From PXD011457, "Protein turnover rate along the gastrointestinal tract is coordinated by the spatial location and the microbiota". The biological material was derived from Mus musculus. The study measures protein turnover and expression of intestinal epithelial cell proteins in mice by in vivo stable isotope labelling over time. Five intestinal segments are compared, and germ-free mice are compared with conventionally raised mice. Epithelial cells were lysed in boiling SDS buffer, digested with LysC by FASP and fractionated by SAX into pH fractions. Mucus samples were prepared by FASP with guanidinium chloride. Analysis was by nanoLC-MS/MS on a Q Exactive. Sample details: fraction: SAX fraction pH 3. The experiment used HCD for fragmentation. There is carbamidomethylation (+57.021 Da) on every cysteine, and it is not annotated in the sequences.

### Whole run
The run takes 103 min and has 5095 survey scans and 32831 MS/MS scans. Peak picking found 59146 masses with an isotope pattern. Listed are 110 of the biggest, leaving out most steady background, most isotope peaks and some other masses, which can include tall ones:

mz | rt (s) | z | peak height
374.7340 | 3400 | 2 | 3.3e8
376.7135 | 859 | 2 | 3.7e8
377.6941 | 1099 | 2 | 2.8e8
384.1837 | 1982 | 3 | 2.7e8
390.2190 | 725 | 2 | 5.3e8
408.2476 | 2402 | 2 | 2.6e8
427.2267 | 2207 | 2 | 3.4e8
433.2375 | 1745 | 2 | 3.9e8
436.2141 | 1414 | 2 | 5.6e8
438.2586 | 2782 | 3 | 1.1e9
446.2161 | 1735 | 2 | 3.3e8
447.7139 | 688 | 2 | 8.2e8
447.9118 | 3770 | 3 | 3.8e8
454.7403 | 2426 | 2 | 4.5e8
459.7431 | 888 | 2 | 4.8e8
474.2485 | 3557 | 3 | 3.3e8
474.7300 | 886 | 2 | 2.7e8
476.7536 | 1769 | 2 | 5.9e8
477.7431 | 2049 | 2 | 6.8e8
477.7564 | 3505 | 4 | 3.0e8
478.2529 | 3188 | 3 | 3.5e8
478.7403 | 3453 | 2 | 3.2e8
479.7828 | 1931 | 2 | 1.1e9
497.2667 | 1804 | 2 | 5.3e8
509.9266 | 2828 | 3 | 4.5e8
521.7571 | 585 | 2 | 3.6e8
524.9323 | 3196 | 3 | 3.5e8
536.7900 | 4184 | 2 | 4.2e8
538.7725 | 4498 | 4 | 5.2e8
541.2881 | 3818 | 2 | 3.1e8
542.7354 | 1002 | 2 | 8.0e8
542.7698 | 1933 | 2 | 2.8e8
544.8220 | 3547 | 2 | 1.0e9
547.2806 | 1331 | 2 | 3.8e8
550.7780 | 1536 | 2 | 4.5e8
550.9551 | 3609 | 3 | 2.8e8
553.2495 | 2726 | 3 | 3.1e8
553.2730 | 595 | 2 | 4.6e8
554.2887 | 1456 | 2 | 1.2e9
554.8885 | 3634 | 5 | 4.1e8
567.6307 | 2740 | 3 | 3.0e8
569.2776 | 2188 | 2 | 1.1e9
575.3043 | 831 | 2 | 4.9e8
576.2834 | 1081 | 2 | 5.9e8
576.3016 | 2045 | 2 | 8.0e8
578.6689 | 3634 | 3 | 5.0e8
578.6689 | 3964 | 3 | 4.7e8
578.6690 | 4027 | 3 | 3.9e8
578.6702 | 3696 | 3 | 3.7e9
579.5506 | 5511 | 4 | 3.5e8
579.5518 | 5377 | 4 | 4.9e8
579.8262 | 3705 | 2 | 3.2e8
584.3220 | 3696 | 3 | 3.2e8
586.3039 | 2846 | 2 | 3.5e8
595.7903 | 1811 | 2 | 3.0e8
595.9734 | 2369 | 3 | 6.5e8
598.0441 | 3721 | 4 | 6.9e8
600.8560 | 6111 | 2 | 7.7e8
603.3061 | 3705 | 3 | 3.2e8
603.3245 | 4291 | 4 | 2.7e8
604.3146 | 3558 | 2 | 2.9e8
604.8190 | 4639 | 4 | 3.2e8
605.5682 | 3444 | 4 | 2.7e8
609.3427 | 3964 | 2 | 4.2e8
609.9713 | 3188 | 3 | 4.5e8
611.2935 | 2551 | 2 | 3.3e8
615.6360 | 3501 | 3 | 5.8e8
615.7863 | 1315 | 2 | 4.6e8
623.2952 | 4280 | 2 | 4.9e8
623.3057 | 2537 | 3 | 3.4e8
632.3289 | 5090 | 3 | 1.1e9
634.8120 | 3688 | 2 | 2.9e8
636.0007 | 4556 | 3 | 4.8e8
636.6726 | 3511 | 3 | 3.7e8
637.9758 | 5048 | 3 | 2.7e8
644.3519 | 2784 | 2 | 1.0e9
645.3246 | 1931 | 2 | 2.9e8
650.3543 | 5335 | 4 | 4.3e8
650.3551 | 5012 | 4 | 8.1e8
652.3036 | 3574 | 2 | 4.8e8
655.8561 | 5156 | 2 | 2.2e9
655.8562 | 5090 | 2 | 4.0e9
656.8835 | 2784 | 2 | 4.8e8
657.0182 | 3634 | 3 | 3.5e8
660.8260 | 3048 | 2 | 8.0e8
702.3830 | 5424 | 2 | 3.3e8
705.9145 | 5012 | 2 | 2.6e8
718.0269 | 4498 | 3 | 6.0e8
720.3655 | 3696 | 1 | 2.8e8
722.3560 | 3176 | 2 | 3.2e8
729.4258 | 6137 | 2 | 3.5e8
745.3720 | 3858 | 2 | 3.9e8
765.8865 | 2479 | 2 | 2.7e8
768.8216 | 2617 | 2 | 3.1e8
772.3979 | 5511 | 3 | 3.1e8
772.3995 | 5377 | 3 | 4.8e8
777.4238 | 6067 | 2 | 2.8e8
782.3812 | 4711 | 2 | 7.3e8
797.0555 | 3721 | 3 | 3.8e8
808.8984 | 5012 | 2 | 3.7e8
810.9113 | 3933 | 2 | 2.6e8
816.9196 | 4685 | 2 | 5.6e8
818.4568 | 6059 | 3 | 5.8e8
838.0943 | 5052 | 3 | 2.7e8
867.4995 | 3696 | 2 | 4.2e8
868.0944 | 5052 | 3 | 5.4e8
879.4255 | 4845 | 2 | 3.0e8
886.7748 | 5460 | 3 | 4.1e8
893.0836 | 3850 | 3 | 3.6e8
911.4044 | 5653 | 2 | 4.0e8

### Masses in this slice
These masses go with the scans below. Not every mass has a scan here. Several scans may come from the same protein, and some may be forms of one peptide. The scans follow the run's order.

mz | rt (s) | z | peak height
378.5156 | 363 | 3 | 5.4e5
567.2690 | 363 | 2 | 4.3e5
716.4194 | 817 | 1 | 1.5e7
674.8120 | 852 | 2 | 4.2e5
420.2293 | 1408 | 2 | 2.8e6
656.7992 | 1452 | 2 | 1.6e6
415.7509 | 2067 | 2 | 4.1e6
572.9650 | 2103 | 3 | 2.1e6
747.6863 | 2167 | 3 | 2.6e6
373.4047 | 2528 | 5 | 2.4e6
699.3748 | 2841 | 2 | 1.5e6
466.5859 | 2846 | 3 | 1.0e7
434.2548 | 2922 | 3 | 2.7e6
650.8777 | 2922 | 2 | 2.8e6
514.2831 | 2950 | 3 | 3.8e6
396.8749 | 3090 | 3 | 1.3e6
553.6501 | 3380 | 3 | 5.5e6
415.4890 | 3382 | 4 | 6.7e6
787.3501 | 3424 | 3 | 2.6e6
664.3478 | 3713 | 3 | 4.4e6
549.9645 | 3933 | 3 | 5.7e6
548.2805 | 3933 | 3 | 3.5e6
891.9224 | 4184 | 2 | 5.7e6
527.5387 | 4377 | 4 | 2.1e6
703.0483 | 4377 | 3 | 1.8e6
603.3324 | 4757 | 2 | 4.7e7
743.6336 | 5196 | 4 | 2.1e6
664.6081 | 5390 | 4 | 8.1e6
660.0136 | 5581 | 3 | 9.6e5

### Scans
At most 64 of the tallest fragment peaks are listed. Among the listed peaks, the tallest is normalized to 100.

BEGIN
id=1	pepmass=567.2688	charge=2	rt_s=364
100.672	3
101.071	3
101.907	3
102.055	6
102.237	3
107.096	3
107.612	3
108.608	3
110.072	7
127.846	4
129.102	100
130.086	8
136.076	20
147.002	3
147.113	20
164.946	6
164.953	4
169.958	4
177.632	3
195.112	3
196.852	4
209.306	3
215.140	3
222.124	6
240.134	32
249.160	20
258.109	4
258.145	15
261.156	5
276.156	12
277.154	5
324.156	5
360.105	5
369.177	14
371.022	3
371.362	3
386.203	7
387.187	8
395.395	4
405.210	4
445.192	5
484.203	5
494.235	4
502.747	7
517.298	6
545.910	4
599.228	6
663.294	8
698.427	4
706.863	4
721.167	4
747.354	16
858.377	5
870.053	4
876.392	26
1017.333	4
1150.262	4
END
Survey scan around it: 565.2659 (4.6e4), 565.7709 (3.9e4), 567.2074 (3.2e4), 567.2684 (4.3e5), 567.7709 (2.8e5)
Rank 1: EKEDDLQEK (very high)
Assignments: [(101.07, "Imm-Q"), (102.06, "a1"), (129.10, "y1-H2O"), (130.09, "y1-NH3"), (147.11, "y1"), (240.13, "b2-H2O"), (258.11, "internal QE"), (258.15, "b2"), (276.16, "y2"), (360.11, "internal EDD"), (369.18, "b3-H2O"), (386.20, "y3-H2O"), (387.19, "b3"), (484.20, "b4-H2O"), (494.24, "y8-NH3^2"), (502.75, "y8^2"), (517.30, "y4"), (599.23, "b5-H2O"), (747.35, "y6"), (858.38, "b7"), (876.39, "y7")]

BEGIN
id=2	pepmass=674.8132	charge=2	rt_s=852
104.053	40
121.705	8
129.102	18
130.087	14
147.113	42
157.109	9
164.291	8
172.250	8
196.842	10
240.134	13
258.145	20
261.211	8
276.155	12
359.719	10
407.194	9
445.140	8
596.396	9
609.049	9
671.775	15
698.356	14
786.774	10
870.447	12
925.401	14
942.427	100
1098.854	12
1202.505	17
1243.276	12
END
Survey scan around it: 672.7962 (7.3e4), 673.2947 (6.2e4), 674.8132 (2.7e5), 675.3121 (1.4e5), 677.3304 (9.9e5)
Rank 1: RNALNEEDMEK (high)
Assignments: [(104.05, "Imm-M"), (129.10, "y1-H2O"), (130.09, "y1-NH3"), (147.11, "y1"), (258.15, "y2-H2O"), (276.16, "y2"), (407.19, "y3"), (698.36, "b6"), (925.40, "b8-NH3"), (942.43, "b8"), (1202.51, "b10")]

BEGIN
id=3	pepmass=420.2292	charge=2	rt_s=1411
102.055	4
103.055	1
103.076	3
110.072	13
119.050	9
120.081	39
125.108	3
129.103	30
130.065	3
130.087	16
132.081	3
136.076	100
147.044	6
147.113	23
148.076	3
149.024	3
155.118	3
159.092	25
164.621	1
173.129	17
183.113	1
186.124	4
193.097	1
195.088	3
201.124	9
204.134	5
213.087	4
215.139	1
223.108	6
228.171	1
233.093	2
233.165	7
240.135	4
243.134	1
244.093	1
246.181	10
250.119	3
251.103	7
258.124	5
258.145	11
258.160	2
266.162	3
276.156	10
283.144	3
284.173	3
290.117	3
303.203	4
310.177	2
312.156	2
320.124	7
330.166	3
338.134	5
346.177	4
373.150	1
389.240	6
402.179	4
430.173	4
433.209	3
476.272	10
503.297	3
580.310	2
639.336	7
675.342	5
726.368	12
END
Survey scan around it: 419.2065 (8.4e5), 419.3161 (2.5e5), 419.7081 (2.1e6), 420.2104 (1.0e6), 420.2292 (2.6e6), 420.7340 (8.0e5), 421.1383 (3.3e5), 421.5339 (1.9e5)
Rank 1: LSYSLEK (very high)
Assignments: [(102.06, "Imm-E"), (129.10, "y1-H2O"), (130.09, "y1-NH3"), (136.08, "Imm-Y"), (147.11, "y1"), (173.13, "a2"), (183.11, "b2-H2O"), (201.12, "b2"), (215.14, "internal LE-CO"), (223.11, "internal SY-CO"), (233.09, "internal SY-H2O"), (243.13, "internal LE"), (251.10, "internal SY"), (258.15, "y2-H2O"), (276.16, "y2"), (312.16, "internal SLE-H2O"), (320.12, "internal SYS-H2O"), (330.17, "internal SLE"), (338.13, "internal SYS"), (346.18, "b3-H2O"), (389.24, "y3"), (433.21, "b4-H2O"), (476.27, "y4"), (639.34, "y5"), (675.34, "b6-H2O"), (726.37, "y6")]

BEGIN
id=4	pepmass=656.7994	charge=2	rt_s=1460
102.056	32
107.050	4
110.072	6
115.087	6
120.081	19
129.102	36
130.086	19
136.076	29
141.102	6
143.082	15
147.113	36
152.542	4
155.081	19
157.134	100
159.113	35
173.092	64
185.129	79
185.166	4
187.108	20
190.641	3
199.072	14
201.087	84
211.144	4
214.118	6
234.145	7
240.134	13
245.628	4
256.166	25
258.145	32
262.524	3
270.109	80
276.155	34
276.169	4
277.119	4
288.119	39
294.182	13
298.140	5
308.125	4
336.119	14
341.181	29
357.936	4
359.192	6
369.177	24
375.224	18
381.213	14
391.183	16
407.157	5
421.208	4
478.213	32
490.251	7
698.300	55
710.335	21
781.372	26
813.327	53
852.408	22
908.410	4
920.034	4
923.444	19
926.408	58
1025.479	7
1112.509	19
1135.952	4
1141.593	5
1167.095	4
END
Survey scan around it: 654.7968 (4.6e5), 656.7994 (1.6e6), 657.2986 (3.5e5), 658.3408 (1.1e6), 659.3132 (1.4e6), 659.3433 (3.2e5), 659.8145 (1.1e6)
Rank 1: AESVIDGYSDEK (very high)
Assignments: [(102.06, "Imm-E"), (129.10, "y1-H2O"), (130.09, "y1-NH3"), (136.08, "Imm-Y"), (147.11, "y1"), (159.11, "internal SV-CO"), (173.09, "a2"), (187.11, "internal SV"), (201.09, "b2"), (258.15, "y2-H2O"), (270.11, "b3-H2O"), (276.16, "y2"), (288.12, "b3"), (308.13, "internal GYS"), (336.12, "internal DGY"), (369.18, "b4-H2O"), (391.18, "y3"), (478.21, "y4"), (698.30, "y6"), (813.33, "y7"), (926.41, "y8"), (1025.48, "y9"), (1112.51, "y10")]

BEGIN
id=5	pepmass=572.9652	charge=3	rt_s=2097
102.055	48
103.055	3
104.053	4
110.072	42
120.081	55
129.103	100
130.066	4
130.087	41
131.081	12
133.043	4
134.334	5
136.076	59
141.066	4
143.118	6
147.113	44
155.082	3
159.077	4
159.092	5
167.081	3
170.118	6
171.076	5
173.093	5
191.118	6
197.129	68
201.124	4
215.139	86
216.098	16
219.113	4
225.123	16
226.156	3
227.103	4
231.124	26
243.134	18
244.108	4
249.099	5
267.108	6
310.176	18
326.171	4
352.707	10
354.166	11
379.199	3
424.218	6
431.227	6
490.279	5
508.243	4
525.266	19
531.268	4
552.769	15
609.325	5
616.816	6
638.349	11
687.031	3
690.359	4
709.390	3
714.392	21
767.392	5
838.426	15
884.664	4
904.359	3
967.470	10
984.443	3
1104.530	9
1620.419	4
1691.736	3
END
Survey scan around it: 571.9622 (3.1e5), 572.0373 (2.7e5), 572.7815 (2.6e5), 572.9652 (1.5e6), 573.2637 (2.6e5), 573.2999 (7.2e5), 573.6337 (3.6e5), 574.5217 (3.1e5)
Rank 1: ELELKHEAEITNYK (very high)
Assignments: [(102.06, "a1"), (110.07, "Imm-H"), (129.10, "y1-H2O"), (130.09, "y1-NH3"), (136.08, "Imm-Y"), (147.11, "y1"), (215.14, "a2"), (216.10, "internal TN"), (225.12, "b2-H2O"), (243.13, "b2"), (249.10, "internal HE-H2O"), (267.11, "internal HE"), (310.18, "y2"), (354.17, "b3-H2O"), (424.22, "y3"), (431.23, "b7-H2O^2"), (508.24, "y4-NH3"), (525.27, "y4"), (531.27, "b9-H2O^2"), (552.77, "y9^2"), (616.82, "y10^2"), (638.35, "y5"), (767.39, "y6"), (838.43, "y7"), (967.47, "y8"), (1104.53, "y9")]

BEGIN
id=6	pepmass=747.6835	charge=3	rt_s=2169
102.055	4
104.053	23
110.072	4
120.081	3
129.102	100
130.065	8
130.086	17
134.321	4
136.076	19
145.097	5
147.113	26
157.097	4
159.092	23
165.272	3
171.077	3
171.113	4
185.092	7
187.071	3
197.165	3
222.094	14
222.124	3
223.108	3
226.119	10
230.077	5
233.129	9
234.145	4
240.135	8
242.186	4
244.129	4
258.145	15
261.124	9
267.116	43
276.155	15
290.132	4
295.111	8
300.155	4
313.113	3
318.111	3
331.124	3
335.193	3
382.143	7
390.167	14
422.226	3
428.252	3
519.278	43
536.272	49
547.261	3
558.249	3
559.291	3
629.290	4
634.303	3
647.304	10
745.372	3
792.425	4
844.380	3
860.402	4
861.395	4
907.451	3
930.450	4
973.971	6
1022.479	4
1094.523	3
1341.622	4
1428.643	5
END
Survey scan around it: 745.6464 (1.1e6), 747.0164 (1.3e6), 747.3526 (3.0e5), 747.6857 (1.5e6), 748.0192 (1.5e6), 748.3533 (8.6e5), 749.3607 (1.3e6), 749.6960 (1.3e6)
Rank 1: MYSPSEQEERSIAVDPSTSK (high)
Assignments: [(102.06, "Imm-E"), (104.05, "Imm-M"), (129.10, "y1-H2O"), (130.09, "y1-NH3"), (136.08, "Imm-Y"), (147.11, "y1"), (234.15, "y2"), (267.12, "a2"), (295.11, "b2"), (335.19, "y3"), (382.14, "b3"), (422.23, "y4"), (519.28, "y5"), (634.30, "y6"), (930.45, "y17^2"), (973.97, "y18^2")]
Probably co-isolated: KLGEMWNNTAADDKQPYEK, charge 3, m/z 746.69; its peaks: b2 242.19, y2 276.16, b4 428.25, y4 536.27, b5 559.29, b6 745.37, y6 792.43, y7 907.45, y8 1022.48

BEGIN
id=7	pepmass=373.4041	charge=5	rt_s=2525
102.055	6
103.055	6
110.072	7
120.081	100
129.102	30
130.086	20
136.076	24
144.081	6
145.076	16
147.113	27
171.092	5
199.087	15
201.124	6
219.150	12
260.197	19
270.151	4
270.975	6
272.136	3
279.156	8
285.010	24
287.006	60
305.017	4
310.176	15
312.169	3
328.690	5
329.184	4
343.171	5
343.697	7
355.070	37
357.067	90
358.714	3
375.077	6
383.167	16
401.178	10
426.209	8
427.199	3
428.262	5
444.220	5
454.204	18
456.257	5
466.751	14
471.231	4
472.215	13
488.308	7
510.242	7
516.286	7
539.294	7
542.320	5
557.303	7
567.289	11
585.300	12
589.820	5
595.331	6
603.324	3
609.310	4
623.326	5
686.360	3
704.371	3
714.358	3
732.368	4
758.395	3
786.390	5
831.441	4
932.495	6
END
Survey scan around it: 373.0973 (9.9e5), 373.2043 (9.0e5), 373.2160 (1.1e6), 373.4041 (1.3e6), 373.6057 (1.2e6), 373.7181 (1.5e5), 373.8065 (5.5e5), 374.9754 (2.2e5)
Rank 1: VEDRAIFVTDRHLYK via the M+1 peak (high)
Assignments: [(102.06, "Imm-E"), (110.07, "Imm-H"), (120.08, "Imm-F"), (129.10, "y1-H2O"), (130.09, "y1-NH3"), (136.08, "Imm-Y"), (147.11, "y1"), (201.12, "a2"), (310.18, "y2"), (343.17, "internal DRA"), (358.71, "y5^2"), (383.17, "internal EDR-H2O"), (401.18, "internal EDR"), (456.26, "internal DRAI"), (466.75, "y7^2"), (472.22, "internal EDRA"), (510.24, "internal TDRH"), (589.82, "y9^2"), (831.44, "b7"), (932.50, "y7")]

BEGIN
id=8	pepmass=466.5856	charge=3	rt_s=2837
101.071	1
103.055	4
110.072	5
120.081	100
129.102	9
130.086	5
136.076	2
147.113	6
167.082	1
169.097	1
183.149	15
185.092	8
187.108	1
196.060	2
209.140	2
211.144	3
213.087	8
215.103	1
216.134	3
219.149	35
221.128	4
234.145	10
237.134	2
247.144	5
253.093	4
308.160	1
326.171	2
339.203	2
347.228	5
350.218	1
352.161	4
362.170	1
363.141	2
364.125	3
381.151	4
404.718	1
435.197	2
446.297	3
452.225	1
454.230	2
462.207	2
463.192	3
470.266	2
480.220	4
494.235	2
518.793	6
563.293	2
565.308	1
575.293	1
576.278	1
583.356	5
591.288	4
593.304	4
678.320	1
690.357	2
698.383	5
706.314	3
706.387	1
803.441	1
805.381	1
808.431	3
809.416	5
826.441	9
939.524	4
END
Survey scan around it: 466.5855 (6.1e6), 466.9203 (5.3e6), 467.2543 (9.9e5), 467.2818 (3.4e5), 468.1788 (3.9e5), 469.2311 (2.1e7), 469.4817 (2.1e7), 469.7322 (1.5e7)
Rank 1: FVDPIQDHVLSK (very high)
Assignments: [(101.07, "Imm-Q"), (110.07, "Imm-H"), (120.08, "Imm-F"), (129.10, "y1-H2O"), (130.09, "y1-NH3"), (147.11, "y1"), (183.15, "internal PI-CO"), (185.09, "internal DP-CO"), (187.11, "internal VD-CO"), (209.14, "internal HV-CO"), (211.14, "internal PI"), (213.09, "internal DP"), (215.10, "internal VD"), (216.13, "y2-H2O"), (219.15, "a2"), (234.15, "y2"), (237.13, "internal HV"), (247.14, "b2"), (253.09, "internal DH"), (326.17, "internal DPI"), (339.20, "internal PIQ"), (347.23, "y3"), (350.22, "internal HVL"), (352.16, "internal DHV"), (362.17, "b3"), (381.15, "internal QDH"), (404.72, "y7-H2O^2"), (446.30, "y4"), (454.23, "internal DPIQ"), (470.27, "y8^2"), (480.22, "internal QDHV"), (494.24, "internal IQDH"), (518.79, "y9^2"), (583.36, "y5"), (591.29, "internal PIQDH"), (690.36, "internal PIQDHV"), (698.38, "y6"), (808.43, "y7-H2O"), (809.42, "y7-NH3"), (826.44, "y7"), (939.52, "y8")]

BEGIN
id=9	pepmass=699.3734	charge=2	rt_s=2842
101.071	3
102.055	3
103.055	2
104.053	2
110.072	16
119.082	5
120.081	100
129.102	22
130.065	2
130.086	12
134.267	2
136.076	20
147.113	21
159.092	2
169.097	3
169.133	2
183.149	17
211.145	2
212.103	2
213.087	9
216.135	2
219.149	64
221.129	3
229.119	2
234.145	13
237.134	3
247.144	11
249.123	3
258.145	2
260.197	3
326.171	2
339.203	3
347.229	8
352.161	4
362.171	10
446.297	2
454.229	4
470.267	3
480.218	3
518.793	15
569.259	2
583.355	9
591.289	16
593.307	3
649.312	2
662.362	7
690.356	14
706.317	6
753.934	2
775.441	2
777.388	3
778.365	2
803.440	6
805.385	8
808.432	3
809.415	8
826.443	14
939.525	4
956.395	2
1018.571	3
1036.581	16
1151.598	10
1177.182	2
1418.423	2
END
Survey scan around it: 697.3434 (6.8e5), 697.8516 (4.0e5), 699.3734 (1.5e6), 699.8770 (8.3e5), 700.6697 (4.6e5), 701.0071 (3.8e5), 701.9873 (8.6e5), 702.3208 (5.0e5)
Same neutral mass as scan 8, at another charge and at about the same time. Recurring here: scan 8's y2, y3, y4, y5, y7, y8, y8^2 and y9^2.
Rank 1: FVDPIQDHVLSK (very high)
Assignments: [(101.07, "Imm-Q"), (110.07, "Imm-H"), (120.08, "Imm-F"), (129.10, "y1-H2O"), (130.09, "y1-NH3"), (147.11, "y1"), (183.15, "internal PI-CO"), (211.15, "internal PI"), (213.09, "internal DP"), (216.14, "y2-H2O"), (219.15, "a2"), (234.15, "y2"), (237.13, "internal HV"), (247.14, "b2"), (326.17, "internal DPI"), (339.20, "internal PIQ"), (347.23, "y3"), (352.16, "internal DHV"), (362.17, "b3"), (446.30, "y4"), (454.23, "internal DPIQ"), (470.27, "y8^2"), (480.22, "internal QDHV"), (518.79, "y9^2"), (583.36, "y5"), (591.29, "internal PIQDH"), (690.36, "internal PIQDHV"), (808.43, "y7-H2O"), (809.42, "y7-NH3"), (826.44, "y7"), (939.53, "y8"), (1018.57, "y9-H2O"), (1036.58, "y9"), (1151.60, "y10")]

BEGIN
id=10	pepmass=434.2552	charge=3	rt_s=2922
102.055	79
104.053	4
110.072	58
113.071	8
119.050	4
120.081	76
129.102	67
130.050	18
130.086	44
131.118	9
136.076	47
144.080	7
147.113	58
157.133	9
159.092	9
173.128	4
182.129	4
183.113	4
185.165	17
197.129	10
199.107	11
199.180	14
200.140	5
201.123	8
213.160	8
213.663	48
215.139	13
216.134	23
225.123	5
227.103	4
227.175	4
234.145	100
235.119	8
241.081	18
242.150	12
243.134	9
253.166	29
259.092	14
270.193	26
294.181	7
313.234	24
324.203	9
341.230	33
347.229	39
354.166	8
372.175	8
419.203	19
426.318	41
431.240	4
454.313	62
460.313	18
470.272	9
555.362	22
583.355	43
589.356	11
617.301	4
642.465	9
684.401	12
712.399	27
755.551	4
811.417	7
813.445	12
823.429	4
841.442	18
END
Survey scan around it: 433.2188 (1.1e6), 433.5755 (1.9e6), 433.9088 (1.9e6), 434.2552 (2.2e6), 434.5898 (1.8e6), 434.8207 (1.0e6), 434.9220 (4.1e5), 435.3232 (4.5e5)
Rank 1: LRALEEELLSK (very high)
Assignments: [(102.06, "Imm-E"), (129.10, "y1-H2O"), (130.09, "y1-NH3"), (147.11, "y1"), (173.13, "internal LS-CO"), (183.11, "internal LS-H2O"), (199.18, "internal LL-CO"), (201.12, "internal LS"), (215.14, "internal LE-CO"), (216.13, "y2-H2O"), (225.12, "internal LE-H2O"), (227.18, "internal LL"), (234.15, "y2"), (241.08, "internal EE-H2O"), (243.13, "internal LE"), (253.17, "b2-NH3"), (259.09, "internal EE"), (270.19, "b2"), (313.23, "a3"), (324.20, "b3-NH3"), (341.23, "b3"), (347.23, "y3"), (354.17, "internal LEE-H2O"), (372.18, "internal LEE"), (426.32, "a4"), (454.31, "b4"), (460.31, "y4"), (470.27, "internal RALE"), (555.36, "a5"), (583.36, "b5"), (589.36, "y5"), (684.40, "a6"), (712.40, "b6"), (813.45, "a7"), (823.43, "b7-H2O"), (841.44, "b7")]

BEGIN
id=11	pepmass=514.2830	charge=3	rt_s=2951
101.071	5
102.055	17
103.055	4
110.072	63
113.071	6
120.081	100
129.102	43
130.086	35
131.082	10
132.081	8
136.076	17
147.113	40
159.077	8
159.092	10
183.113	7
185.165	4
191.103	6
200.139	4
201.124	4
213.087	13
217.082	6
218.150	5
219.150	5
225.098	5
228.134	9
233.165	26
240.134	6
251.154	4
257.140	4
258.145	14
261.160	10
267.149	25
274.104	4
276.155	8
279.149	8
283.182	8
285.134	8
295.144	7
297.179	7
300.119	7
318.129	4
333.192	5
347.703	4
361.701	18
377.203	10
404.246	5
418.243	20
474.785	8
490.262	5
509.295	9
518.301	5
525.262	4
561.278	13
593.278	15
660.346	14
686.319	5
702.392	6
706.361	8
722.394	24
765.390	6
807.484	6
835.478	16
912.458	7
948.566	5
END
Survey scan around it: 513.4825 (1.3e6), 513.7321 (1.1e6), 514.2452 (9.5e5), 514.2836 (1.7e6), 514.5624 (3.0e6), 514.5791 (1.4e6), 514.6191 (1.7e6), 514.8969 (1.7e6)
Rank 1: HSRIVELLSETEK (very high)
Assignments: [(102.06, "Imm-E"), (110.07, "Imm-H"), (129.10, "y1-H2O"), (130.09, "y1-NH3"), (147.11, "y1"), (183.11, "internal LS-H2O"), (191.10, "b3^2"), (201.12, "internal LS"), (217.08, "internal SE"), (225.10, "b2"), (258.15, "y2-H2O"), (276.16, "y2"), (297.18, "b5^2"), (300.12, "internal SET-H2O"), (318.13, "internal SET"), (361.70, "b6^2"), (377.20, "y3"), (418.24, "b7^2"), (474.79, "b8^2"), (509.30, "b9-H2O^2"), (518.30, "b9^2"), (593.28, "y5"), (702.39, "y12^2"), (706.36, "y6"), (722.39, "b6"), (807.48, "a7"), (835.48, "b7"), (948.57, "b8")]

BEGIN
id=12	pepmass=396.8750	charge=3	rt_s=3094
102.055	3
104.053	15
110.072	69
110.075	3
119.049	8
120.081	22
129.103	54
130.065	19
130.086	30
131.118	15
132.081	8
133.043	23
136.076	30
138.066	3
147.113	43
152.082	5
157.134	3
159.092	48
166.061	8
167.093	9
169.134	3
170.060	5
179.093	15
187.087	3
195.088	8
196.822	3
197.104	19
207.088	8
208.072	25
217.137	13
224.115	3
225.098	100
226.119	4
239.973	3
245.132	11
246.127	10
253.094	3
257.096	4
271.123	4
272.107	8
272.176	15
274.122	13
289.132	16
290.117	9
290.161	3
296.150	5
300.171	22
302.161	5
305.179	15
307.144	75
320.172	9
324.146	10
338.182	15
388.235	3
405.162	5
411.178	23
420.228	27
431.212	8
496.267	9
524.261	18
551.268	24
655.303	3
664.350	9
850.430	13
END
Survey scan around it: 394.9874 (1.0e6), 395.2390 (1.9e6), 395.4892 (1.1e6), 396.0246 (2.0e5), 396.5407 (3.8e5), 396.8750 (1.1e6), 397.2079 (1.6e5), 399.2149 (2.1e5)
Rank 1: LSHWLMLCK via the M+1 peak (very high)
Assignments: [(104.05, "Imm-M"), (110.07, "Imm-H"), (129.10, "y1-H2O"), (130.09, "y1-NH3"), (133.04, "Imm-C(cam)"), (147.11, "y1"), (159.09, "Imm-W"), (289.13, "y2-H2O"), (290.12, "y2-NH3"), (307.14, "y2"), (320.17, "b3-H2O"), (338.18, "b3"), (405.16, "internal MLC"), (411.18, "internal SHW"), (420.23, "y3"), (431.21, "internal WLM"), (496.27, "a4"), (524.26, "b4"), (551.27, "y4"), (664.35, "y5"), (850.43, "y6")]

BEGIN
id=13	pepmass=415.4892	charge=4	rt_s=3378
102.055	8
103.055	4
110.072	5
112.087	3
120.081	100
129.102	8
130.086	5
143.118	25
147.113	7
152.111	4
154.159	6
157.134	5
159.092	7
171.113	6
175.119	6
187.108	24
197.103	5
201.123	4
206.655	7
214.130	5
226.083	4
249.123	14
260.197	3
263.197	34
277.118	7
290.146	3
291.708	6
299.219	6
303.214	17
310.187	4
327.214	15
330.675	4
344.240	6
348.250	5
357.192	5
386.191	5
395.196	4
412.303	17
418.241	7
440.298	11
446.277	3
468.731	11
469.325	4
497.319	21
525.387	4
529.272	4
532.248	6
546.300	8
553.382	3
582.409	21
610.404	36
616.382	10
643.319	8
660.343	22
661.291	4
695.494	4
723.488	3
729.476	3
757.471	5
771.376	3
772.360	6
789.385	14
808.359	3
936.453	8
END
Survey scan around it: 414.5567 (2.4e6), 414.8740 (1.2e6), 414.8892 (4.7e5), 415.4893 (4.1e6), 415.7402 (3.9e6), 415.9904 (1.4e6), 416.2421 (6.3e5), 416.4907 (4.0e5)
Rank 1: LGRLLGIFENQDRK (very high)
Assignments: [(102.06, "Imm-E"), (112.09, "Imm-R-NH3"), (120.08, "Imm-F"), (129.10, "y1-H2O"), (130.09, "y1-NH3"), (143.12, "a2"), (147.11, "y1"), (152.11, "y2^2"), (171.11, "b2"), (214.13, "internal GR"), (249.12, "internal FE-CO"), (277.12, "internal FE"), (299.22, "a3"), (303.21, "y2"), (310.19, "b3-NH3"), (327.21, "b3"), (330.68, "y5^2"), (386.19, "y6-H2O^2"), (395.20, "y6^2"), (412.30, "a4"), (418.24, "y3"), (440.30, "b4"), (468.73, "y7^2"), (525.39, "a5"), (529.27, "y4-NH3"), (546.30, "y4"), (553.38, "b5"), (582.41, "a6"), (610.40, "b6"), (643.32, "y5-NH3"), (660.34, "y5"), (695.49, "a7"), (723.49, "b7"), (771.38, "y6-H2O"), (772.36, "y6-NH3"), (789.39, "y6"), (936.45, "y7")]

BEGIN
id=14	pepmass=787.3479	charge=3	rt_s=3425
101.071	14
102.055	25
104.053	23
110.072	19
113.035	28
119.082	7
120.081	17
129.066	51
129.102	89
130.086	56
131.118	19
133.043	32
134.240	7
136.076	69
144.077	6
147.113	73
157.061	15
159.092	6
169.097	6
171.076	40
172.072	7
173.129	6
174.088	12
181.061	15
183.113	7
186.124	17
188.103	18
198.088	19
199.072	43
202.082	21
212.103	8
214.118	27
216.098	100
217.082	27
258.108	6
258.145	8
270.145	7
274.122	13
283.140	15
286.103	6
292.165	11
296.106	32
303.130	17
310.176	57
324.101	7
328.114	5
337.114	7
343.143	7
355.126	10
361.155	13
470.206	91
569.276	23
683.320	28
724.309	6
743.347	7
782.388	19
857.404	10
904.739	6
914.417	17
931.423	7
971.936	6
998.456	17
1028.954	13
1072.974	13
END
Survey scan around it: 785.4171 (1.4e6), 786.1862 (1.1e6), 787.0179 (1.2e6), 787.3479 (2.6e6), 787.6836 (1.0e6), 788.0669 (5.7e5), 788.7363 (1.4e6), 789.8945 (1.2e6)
Rank 1: TNSNDDNIRAMESEVNVCYK via the M+1 peak (very high)
Assignments: [(102.06, "Imm-E"), (104.05, "Imm-M"), (129.10, "y1-H2O"), (130.09, "y1-NH3"), (133.04, "Imm-C(cam)"), (136.08, "Imm-Y"), (147.11, "y1"), (174.09, "internal NS-CO"), (186.12, "internal VN-CO"), (188.10, "a2"), (198.09, "b2-H2O"), (199.07, "b2-NH3"), (202.08, "internal NS"), (214.12, "internal VN"), (216.10, "b2"), (217.08, "internal ES"), (286.10, "b3-NH3"), (292.17, "y2-H2O"), (296.11, "internal CY-CO"), (303.13, "b3"), (310.18, "y2"), (324.10, "internal CY"), (470.21, "y3"), (569.28, "y4"), (683.32, "y5"), (743.35, "y12^2"), (782.39, "y6"), (914.42, "y15^2"), (971.94, "y16^2"), (998.46, "y8"), (1028.95, "y17^2")]

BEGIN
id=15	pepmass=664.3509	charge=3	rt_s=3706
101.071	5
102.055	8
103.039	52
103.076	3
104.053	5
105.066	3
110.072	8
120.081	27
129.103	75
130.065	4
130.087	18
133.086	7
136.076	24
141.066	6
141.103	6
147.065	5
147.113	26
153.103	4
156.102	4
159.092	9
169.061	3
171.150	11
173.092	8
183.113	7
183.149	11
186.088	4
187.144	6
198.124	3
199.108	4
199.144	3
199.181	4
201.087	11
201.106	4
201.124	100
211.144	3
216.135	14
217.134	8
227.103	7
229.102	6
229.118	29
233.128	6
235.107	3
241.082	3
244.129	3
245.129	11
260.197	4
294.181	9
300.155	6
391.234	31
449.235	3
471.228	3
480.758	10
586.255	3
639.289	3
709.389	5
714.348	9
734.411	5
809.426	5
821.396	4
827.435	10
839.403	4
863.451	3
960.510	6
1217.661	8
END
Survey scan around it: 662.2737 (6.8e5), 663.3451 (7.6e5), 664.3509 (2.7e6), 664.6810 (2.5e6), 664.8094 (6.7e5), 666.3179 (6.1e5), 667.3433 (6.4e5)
Rank 1: DLAEESKPMIEDKIPFK via the M+1 peak (low)
Assignments: [(102.06, "Imm-E"), (104.05, "Imm-M"), (120.08, "Imm-F"), (129.10, "y1-H2O"), (130.09, "y1-NH3"), (147.11, "y1"), (201.12, "a2"), (229.12, "b2"), (294.18, "y2"), (300.16, "b3"), (391.23, "y3"), (471.23, "internal PMIE"), (586.26, "internal PMIED"), (714.35, "internal PMIEDK"), (1217.66, "y10")]

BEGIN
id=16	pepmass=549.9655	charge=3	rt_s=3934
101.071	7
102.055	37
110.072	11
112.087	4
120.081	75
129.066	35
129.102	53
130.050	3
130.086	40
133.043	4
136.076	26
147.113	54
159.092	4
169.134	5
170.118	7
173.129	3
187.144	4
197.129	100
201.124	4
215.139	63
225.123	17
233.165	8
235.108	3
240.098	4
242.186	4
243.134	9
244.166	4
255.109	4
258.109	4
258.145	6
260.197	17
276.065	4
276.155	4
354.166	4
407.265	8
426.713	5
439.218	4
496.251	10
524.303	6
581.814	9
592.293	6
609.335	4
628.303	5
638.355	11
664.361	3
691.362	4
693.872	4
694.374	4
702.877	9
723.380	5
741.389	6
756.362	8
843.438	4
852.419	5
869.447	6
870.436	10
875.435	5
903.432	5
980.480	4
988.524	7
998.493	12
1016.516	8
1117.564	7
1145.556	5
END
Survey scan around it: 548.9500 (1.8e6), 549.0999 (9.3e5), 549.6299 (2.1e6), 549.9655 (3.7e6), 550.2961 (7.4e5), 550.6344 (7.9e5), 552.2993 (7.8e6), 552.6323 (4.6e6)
Rank 1: EIEIDRLNEQFIK via the M+1 peak (very high)
Assignments: [(101.07, "Imm-Q"), (102.06, "a1"), (112.09, "Imm-R-NH3"), (120.08, "Imm-F"), (129.10, "y1-H2O"), (130.09, "y1-NH3"), (147.11, "y1"), (215.14, "a2"), (225.12, "b2-H2O"), (240.10, "internal EQ-H2O"), (242.19, "y2-H2O"), (243.13, "b2"), (258.11, "internal EQ"), (260.20, "y2"), (354.17, "b3-H2O"), (407.27, "y3"), (524.30, "y8^2"), (581.81, "y9^2"), (638.36, "y10^2"), (664.36, "y5"), (693.87, "y11-H2O^2"), (694.37, "y11-H2O^2 13C"), (702.88, "y11^2")]

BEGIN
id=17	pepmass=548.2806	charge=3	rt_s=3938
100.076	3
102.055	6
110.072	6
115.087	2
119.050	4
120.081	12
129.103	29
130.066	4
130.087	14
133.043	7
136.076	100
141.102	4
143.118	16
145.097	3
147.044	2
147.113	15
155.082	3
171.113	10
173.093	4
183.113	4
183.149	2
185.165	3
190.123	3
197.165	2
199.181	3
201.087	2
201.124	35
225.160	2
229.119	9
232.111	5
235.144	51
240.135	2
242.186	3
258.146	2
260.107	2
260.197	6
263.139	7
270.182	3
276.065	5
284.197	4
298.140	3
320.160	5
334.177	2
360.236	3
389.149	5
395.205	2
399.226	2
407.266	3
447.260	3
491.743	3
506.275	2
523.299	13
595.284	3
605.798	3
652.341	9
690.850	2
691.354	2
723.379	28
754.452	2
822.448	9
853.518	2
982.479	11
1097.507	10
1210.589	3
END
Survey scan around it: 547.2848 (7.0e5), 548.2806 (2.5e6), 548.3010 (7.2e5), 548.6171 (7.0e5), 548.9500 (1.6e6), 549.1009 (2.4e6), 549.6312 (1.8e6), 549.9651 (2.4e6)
Rank 1: YVGLLDCVAEYRGK (very high)
Assignments: [(102.06, "Imm-E"), (129.10, "y1-H2O"), (130.09, "y1-NH3"), (133.04, "Imm-C(cam)"), (136.08, "Imm-Y"), (143.12, "internal GL-CO"), (147.11, "y1"), (171.11, "internal GL"), (173.09, "internal AE-CO"), (201.09, "internal AE"), (201.12, "internal LD-CO"), (229.12, "internal LD"), (232.11, "internal CV-CO"), (235.14, "a2"), (260.11, "internal CV"), (263.14, "b2"), (270.18, "internal VGL"), (276.07, "internal DC"), (284.20, "internal GLL"), (320.16, "b3"), (360.24, "y3"), (389.15, "internal LDC"), (399.23, "internal GLLD"), (491.74, "y8^2"), (506.28, "y4-NH3"), (523.30, "y4"), (605.80, "y10^2"), (652.34, "y5"), (690.85, "y12^2"), (691.35, "y12^2 13C"), (723.38, "y6"), (822.45, "y7"), (982.48, "y8"), (1097.51, "y9"), (1210.59, "y10")]

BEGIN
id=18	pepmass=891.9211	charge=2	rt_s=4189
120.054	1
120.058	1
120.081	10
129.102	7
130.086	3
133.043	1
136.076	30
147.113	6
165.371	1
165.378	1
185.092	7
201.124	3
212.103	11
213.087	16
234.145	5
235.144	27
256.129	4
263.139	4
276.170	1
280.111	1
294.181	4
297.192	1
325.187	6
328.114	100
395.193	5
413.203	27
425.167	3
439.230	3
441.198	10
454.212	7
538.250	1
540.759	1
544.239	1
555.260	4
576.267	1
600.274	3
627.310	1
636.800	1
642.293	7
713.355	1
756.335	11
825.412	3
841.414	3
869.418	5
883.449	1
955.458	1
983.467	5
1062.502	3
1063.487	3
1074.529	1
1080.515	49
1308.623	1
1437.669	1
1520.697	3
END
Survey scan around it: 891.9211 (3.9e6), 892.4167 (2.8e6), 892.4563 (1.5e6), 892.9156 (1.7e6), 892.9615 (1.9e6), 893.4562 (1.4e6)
Rank 1: YVPDDIPNINSTCFK (very high)
Assignments: [(120.08, "Imm-F"), (129.10, "y1-H2O"), (130.09, "y1-NH3"), (133.04, "Imm-C(cam)"), (136.08, "Imm-Y"), (147.11, "y1"), (185.09, "internal PD-CO"), (212.10, "internal PN"), (213.09, "internal PD"), (235.14, "a2"), (263.14, "b2"), (276.17, "y2-H2O"), (294.18, "y2"), (325.19, "internal IPN"), (328.11, "internal PDD"), (439.23, "internal PNIN"), (441.20, "internal PDDI"), (454.21, "y3"), (538.25, "internal PDDIP"), (540.76, "y9^2"), (555.26, "y4"), (627.31, "internal PNINST"), (642.29, "y5"), (756.34, "y6"), (869.42, "y7"), (983.47, "y8"), (1062.50, "y9-H2O"), (1063.49, "y9-NH3"), (1080.52, "y9"), (1308.62, "y11"), (1520.70, "y13")]

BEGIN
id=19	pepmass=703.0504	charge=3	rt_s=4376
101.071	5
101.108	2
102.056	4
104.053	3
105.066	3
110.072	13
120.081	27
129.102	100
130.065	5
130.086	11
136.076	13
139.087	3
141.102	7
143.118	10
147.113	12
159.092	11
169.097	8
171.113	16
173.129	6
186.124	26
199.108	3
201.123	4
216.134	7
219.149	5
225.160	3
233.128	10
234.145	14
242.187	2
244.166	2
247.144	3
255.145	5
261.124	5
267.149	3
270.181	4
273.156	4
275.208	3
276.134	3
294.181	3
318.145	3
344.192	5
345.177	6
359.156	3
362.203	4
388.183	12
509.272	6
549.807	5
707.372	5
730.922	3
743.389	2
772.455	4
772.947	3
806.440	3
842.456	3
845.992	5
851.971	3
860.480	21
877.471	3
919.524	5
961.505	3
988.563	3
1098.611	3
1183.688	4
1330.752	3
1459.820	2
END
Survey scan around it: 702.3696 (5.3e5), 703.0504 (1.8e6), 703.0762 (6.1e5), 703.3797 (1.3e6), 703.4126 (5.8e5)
Rank 1: GKSDPYGIIRVGNQIFQSK (very high)
Assignments: [(101.07, "Imm-Q"), (101.11, "Imm-K"), (120.08, "Imm-F"), (129.10, "y1-H2O"), (130.09, "y1-NH3"), (136.08, "Imm-Y"), (147.11, "y1"), (169.10, "b2-NH3"), (186.12, "b2"), (216.13, "y2-H2O"), (234.15, "y2"), (255.15, "b3-H2O"), (273.16, "b3"), (318.15, "internal PYG"), (344.19, "y3-H2O"), (345.18, "y3-NH3"), (362.20, "y3"), (388.18, "b4"), (509.27, "y4"), (743.39, "b14^2"), (851.97, "y15-NH3^2"), (860.48, "y15^2"), (961.51, "y17^2")]

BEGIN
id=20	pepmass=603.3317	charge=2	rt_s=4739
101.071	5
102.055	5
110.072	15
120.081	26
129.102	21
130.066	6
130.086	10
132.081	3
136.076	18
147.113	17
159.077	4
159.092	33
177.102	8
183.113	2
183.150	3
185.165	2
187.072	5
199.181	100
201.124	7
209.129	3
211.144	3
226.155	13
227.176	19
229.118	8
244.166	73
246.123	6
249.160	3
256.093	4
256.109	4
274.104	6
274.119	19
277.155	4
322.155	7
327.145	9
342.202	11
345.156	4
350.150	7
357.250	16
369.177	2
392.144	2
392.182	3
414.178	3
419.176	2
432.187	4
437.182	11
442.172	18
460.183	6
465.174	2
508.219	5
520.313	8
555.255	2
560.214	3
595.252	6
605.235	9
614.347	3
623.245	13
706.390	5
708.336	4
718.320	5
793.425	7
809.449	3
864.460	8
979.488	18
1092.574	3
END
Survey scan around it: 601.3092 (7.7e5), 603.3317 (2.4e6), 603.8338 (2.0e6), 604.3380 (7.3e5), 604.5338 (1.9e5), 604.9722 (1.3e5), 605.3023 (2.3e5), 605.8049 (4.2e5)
Rank 1: LLDASWYLPK (very high)
Assignments: [(129.10, "y1-H2O"), (130.09, "y1-NH3"), (136.08, "Imm-Y"), (147.11, "y1"), (159.08, "internal AS"), (159.09, "Imm-W"), (183.15, "internal LP-CO"), (187.07, "internal DA"), (199.18, "a2"), (201.12, "internal LD-CO"), (211.14, "internal LP"), (226.16, "y2-H2O"), (227.18, "b2"), (229.12, "internal LD"), (244.17, "y2"), (246.12, "internal SW-CO"), (249.16, "internal YL-CO"), (256.09, "internal DAS-H2O"), (256.11, "internal SW-H2O"), (274.10, "internal DAS"), (274.12, "internal SW"), (277.16, "internal YL"), (322.16, "internal WY-CO"), (327.15, "internal ASW-H2O"), (342.20, "b3"), (345.16, "internal ASW"), (350.15, "internal WY"), (357.25, "y3"), (437.18, "internal SWY"), (460.18, "internal DASW"), (508.22, "internal ASWY"), (520.31, "y4"), (706.39, "y5"), (793.43, "y6"), (864.46, "y7"), (979.49, "y8"), (1092.57, "y9")]

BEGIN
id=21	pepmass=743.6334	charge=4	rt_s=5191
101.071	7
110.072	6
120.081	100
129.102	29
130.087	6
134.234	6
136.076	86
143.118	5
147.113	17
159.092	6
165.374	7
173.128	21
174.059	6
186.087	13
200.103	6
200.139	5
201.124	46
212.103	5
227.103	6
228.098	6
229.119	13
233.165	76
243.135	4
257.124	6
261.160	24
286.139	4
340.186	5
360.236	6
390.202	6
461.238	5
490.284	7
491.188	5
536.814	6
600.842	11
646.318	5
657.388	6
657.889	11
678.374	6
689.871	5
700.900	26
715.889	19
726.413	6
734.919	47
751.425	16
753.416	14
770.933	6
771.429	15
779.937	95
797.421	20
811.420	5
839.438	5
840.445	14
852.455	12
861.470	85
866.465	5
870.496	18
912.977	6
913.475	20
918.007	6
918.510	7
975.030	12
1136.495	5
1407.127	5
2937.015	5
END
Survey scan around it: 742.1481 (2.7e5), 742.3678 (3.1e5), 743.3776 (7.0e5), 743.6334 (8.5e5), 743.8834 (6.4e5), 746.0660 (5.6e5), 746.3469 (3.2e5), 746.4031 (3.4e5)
Rank 1: FIEAGQFNDNLYGTSIQSVRAVAERGK via the M+1 peak (very high)
Assignments: [(101.07, "Imm-Q"), (120.08, "Imm-F"), (129.10, "y1-H2O"), (130.09, "y1-NH3"), (136.08, "Imm-Y"), (147.11, "y1"), (173.13, "internal SI-CO"), (186.09, "internal GQ"), (201.12, "internal SI"), (233.17, "a2"), (243.14, "internal IE"), (257.12, "internal AGQ"), (261.16, "b2"), (360.24, "y3"), (390.20, "b3"), (461.24, "b4"), (491.19, "internal FNDN"), (536.81, "y10^2"), (600.84, "y11^2"), (646.32, "b6"), (657.39, "y12^2"), (657.89, "y12^2 13C"), (700.90, "y13^2"), (751.43, "y14^2"), (770.93, "y15-H2O^2"), (771.43, "y15-NH3^2"), (779.94, "y15^2"), (852.46, "y16-H2O^2"), (861.47, "y16^2"), (918.01, "y17^2"), (918.51, "y17^2 13C"), (975.03, "y18^2"), (1136.50, "b10")]

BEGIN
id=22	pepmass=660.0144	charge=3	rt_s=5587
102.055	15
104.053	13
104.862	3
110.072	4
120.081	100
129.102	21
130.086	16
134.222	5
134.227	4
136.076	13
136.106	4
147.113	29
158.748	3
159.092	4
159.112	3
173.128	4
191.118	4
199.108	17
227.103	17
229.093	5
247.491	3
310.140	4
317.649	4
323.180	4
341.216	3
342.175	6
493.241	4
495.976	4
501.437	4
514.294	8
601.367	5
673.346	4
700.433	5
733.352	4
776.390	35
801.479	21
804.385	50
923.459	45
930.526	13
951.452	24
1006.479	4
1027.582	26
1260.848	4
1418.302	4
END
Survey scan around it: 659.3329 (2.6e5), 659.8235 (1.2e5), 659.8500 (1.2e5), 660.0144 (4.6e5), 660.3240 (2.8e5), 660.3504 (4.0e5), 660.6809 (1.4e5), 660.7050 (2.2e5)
Rank 1: MGRMLGSAFPETVNNLLK (high)
Assignments: [(102.06, "Imm-E"), (104.05, "Imm-M"), (120.08, "Imm-F"), (129.10, "y1-H2O"), (130.09, "y1-NH3"), (147.11, "y1"), (199.11, "internal PE-CO"), (227.10, "internal PE"), (229.09, "internal NN"), (341.22, "internal NLL"), (342.18, "internal NNL"), (514.29, "y9^2"), (601.37, "y5"), (700.43, "y6"), (733.35, "b7"), (776.39, "a8"), (801.48, "y7"), (804.39, "b8"), (923.46, "a9"), (930.53, "y8"), (951.45, "b9"), (1027.58, "y9")]

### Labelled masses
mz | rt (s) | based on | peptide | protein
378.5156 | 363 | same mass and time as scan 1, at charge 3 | EKEDDLQEK | Akap9
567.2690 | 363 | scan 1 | EKEDDLQEK | Akap9
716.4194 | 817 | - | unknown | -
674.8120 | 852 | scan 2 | RNALNEEDMEK | Heatr5b
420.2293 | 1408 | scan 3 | LSYSLEK | Akap9
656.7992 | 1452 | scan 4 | AESVIDGYSDEK | Akap9
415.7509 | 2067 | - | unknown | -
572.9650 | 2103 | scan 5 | ELELKHEAEITNYK | Akap9
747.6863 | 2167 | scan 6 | MYSPSEQEERSIAVDPSTSK | Akap9
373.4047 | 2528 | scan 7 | VEDRAIFVTDRHLYK via the M+1 peak | Myo1d
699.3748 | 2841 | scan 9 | FVDPIQDHVLSK | Afdn
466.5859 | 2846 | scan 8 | FVDPIQDHVLSK | Afdn
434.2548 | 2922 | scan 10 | LRALEEELLSK | Akap9
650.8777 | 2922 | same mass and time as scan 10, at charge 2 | LRALEEELLSK | Akap9
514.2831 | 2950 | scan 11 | HSRIVELLSETEK | Akap9
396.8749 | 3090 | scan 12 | LSHWLMLCK via the M+1 peak | Heatr5b
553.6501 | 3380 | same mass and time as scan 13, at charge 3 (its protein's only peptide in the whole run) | LGRLLGIFENQDRK | Nudt4 (rests on one peptide)
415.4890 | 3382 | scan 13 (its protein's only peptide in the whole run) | LGRLLGIFENQDRK | Nudt4 (rests on one peptide)
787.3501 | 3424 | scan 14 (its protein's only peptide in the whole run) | TNSNDDNIRAMESEVNVCYK via the M+1 peak | Thoc5 (rests on one peptide)
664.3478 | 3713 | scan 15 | DLAEESKPMIEDKIPFK via the M+1 peak (uncertain) | Akap9, if the peptide is right
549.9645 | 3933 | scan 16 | EIEIDRLNEQFIK via the M+1 peak | Akap9
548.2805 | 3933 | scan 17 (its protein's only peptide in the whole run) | YVGLLDCVAEYRGK | Mgme1 (rests on one peptide)
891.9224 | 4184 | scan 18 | YVPDDIPNINSTCFK | Afdn
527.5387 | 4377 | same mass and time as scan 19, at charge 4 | GKSDPYGIIRVGNQIFQSK | Esyt2
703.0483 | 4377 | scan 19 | GKSDPYGIIRVGNQIFQSK | Esyt2
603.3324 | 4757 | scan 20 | LLDASWYLPK | Mpst
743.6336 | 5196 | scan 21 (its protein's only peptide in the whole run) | FIEAGQFNDNLYGTSIQSVRAVAERGK via the M+1 peak | Dlg3 (rests on one peptide)
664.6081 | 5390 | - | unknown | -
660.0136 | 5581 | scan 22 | MGRMLGSAFPETVNNLLK | Heatr5b

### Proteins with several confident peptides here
- Scans 1, 3, 4, 5, 6, 10, 11 and 16: 8 peptides of A-kinase anchor protein 9 (Akap9, Q70FJ1). These scans cover residues 563-576, 740-748, 772-791, 872-882, 1880-1891, 2251-2263, 2650-2656 and 3247-3259 of its 3797 residues. Scan 15 may belong here too.
- Scans 2, 12 and 22: 3 peptides of HEAT repeat-containing protein 5B (Heatr5b, Q8C547). These scans cover residues 126-143, 1185-1193 and 1680-1690 of its 2070 residues.
- Scans 8, 9 and 18: 2 peptides of Afadin (Afdn, Q9QZQ1). These scans cover residues 499-510 and 858-872 of its 1820 residues.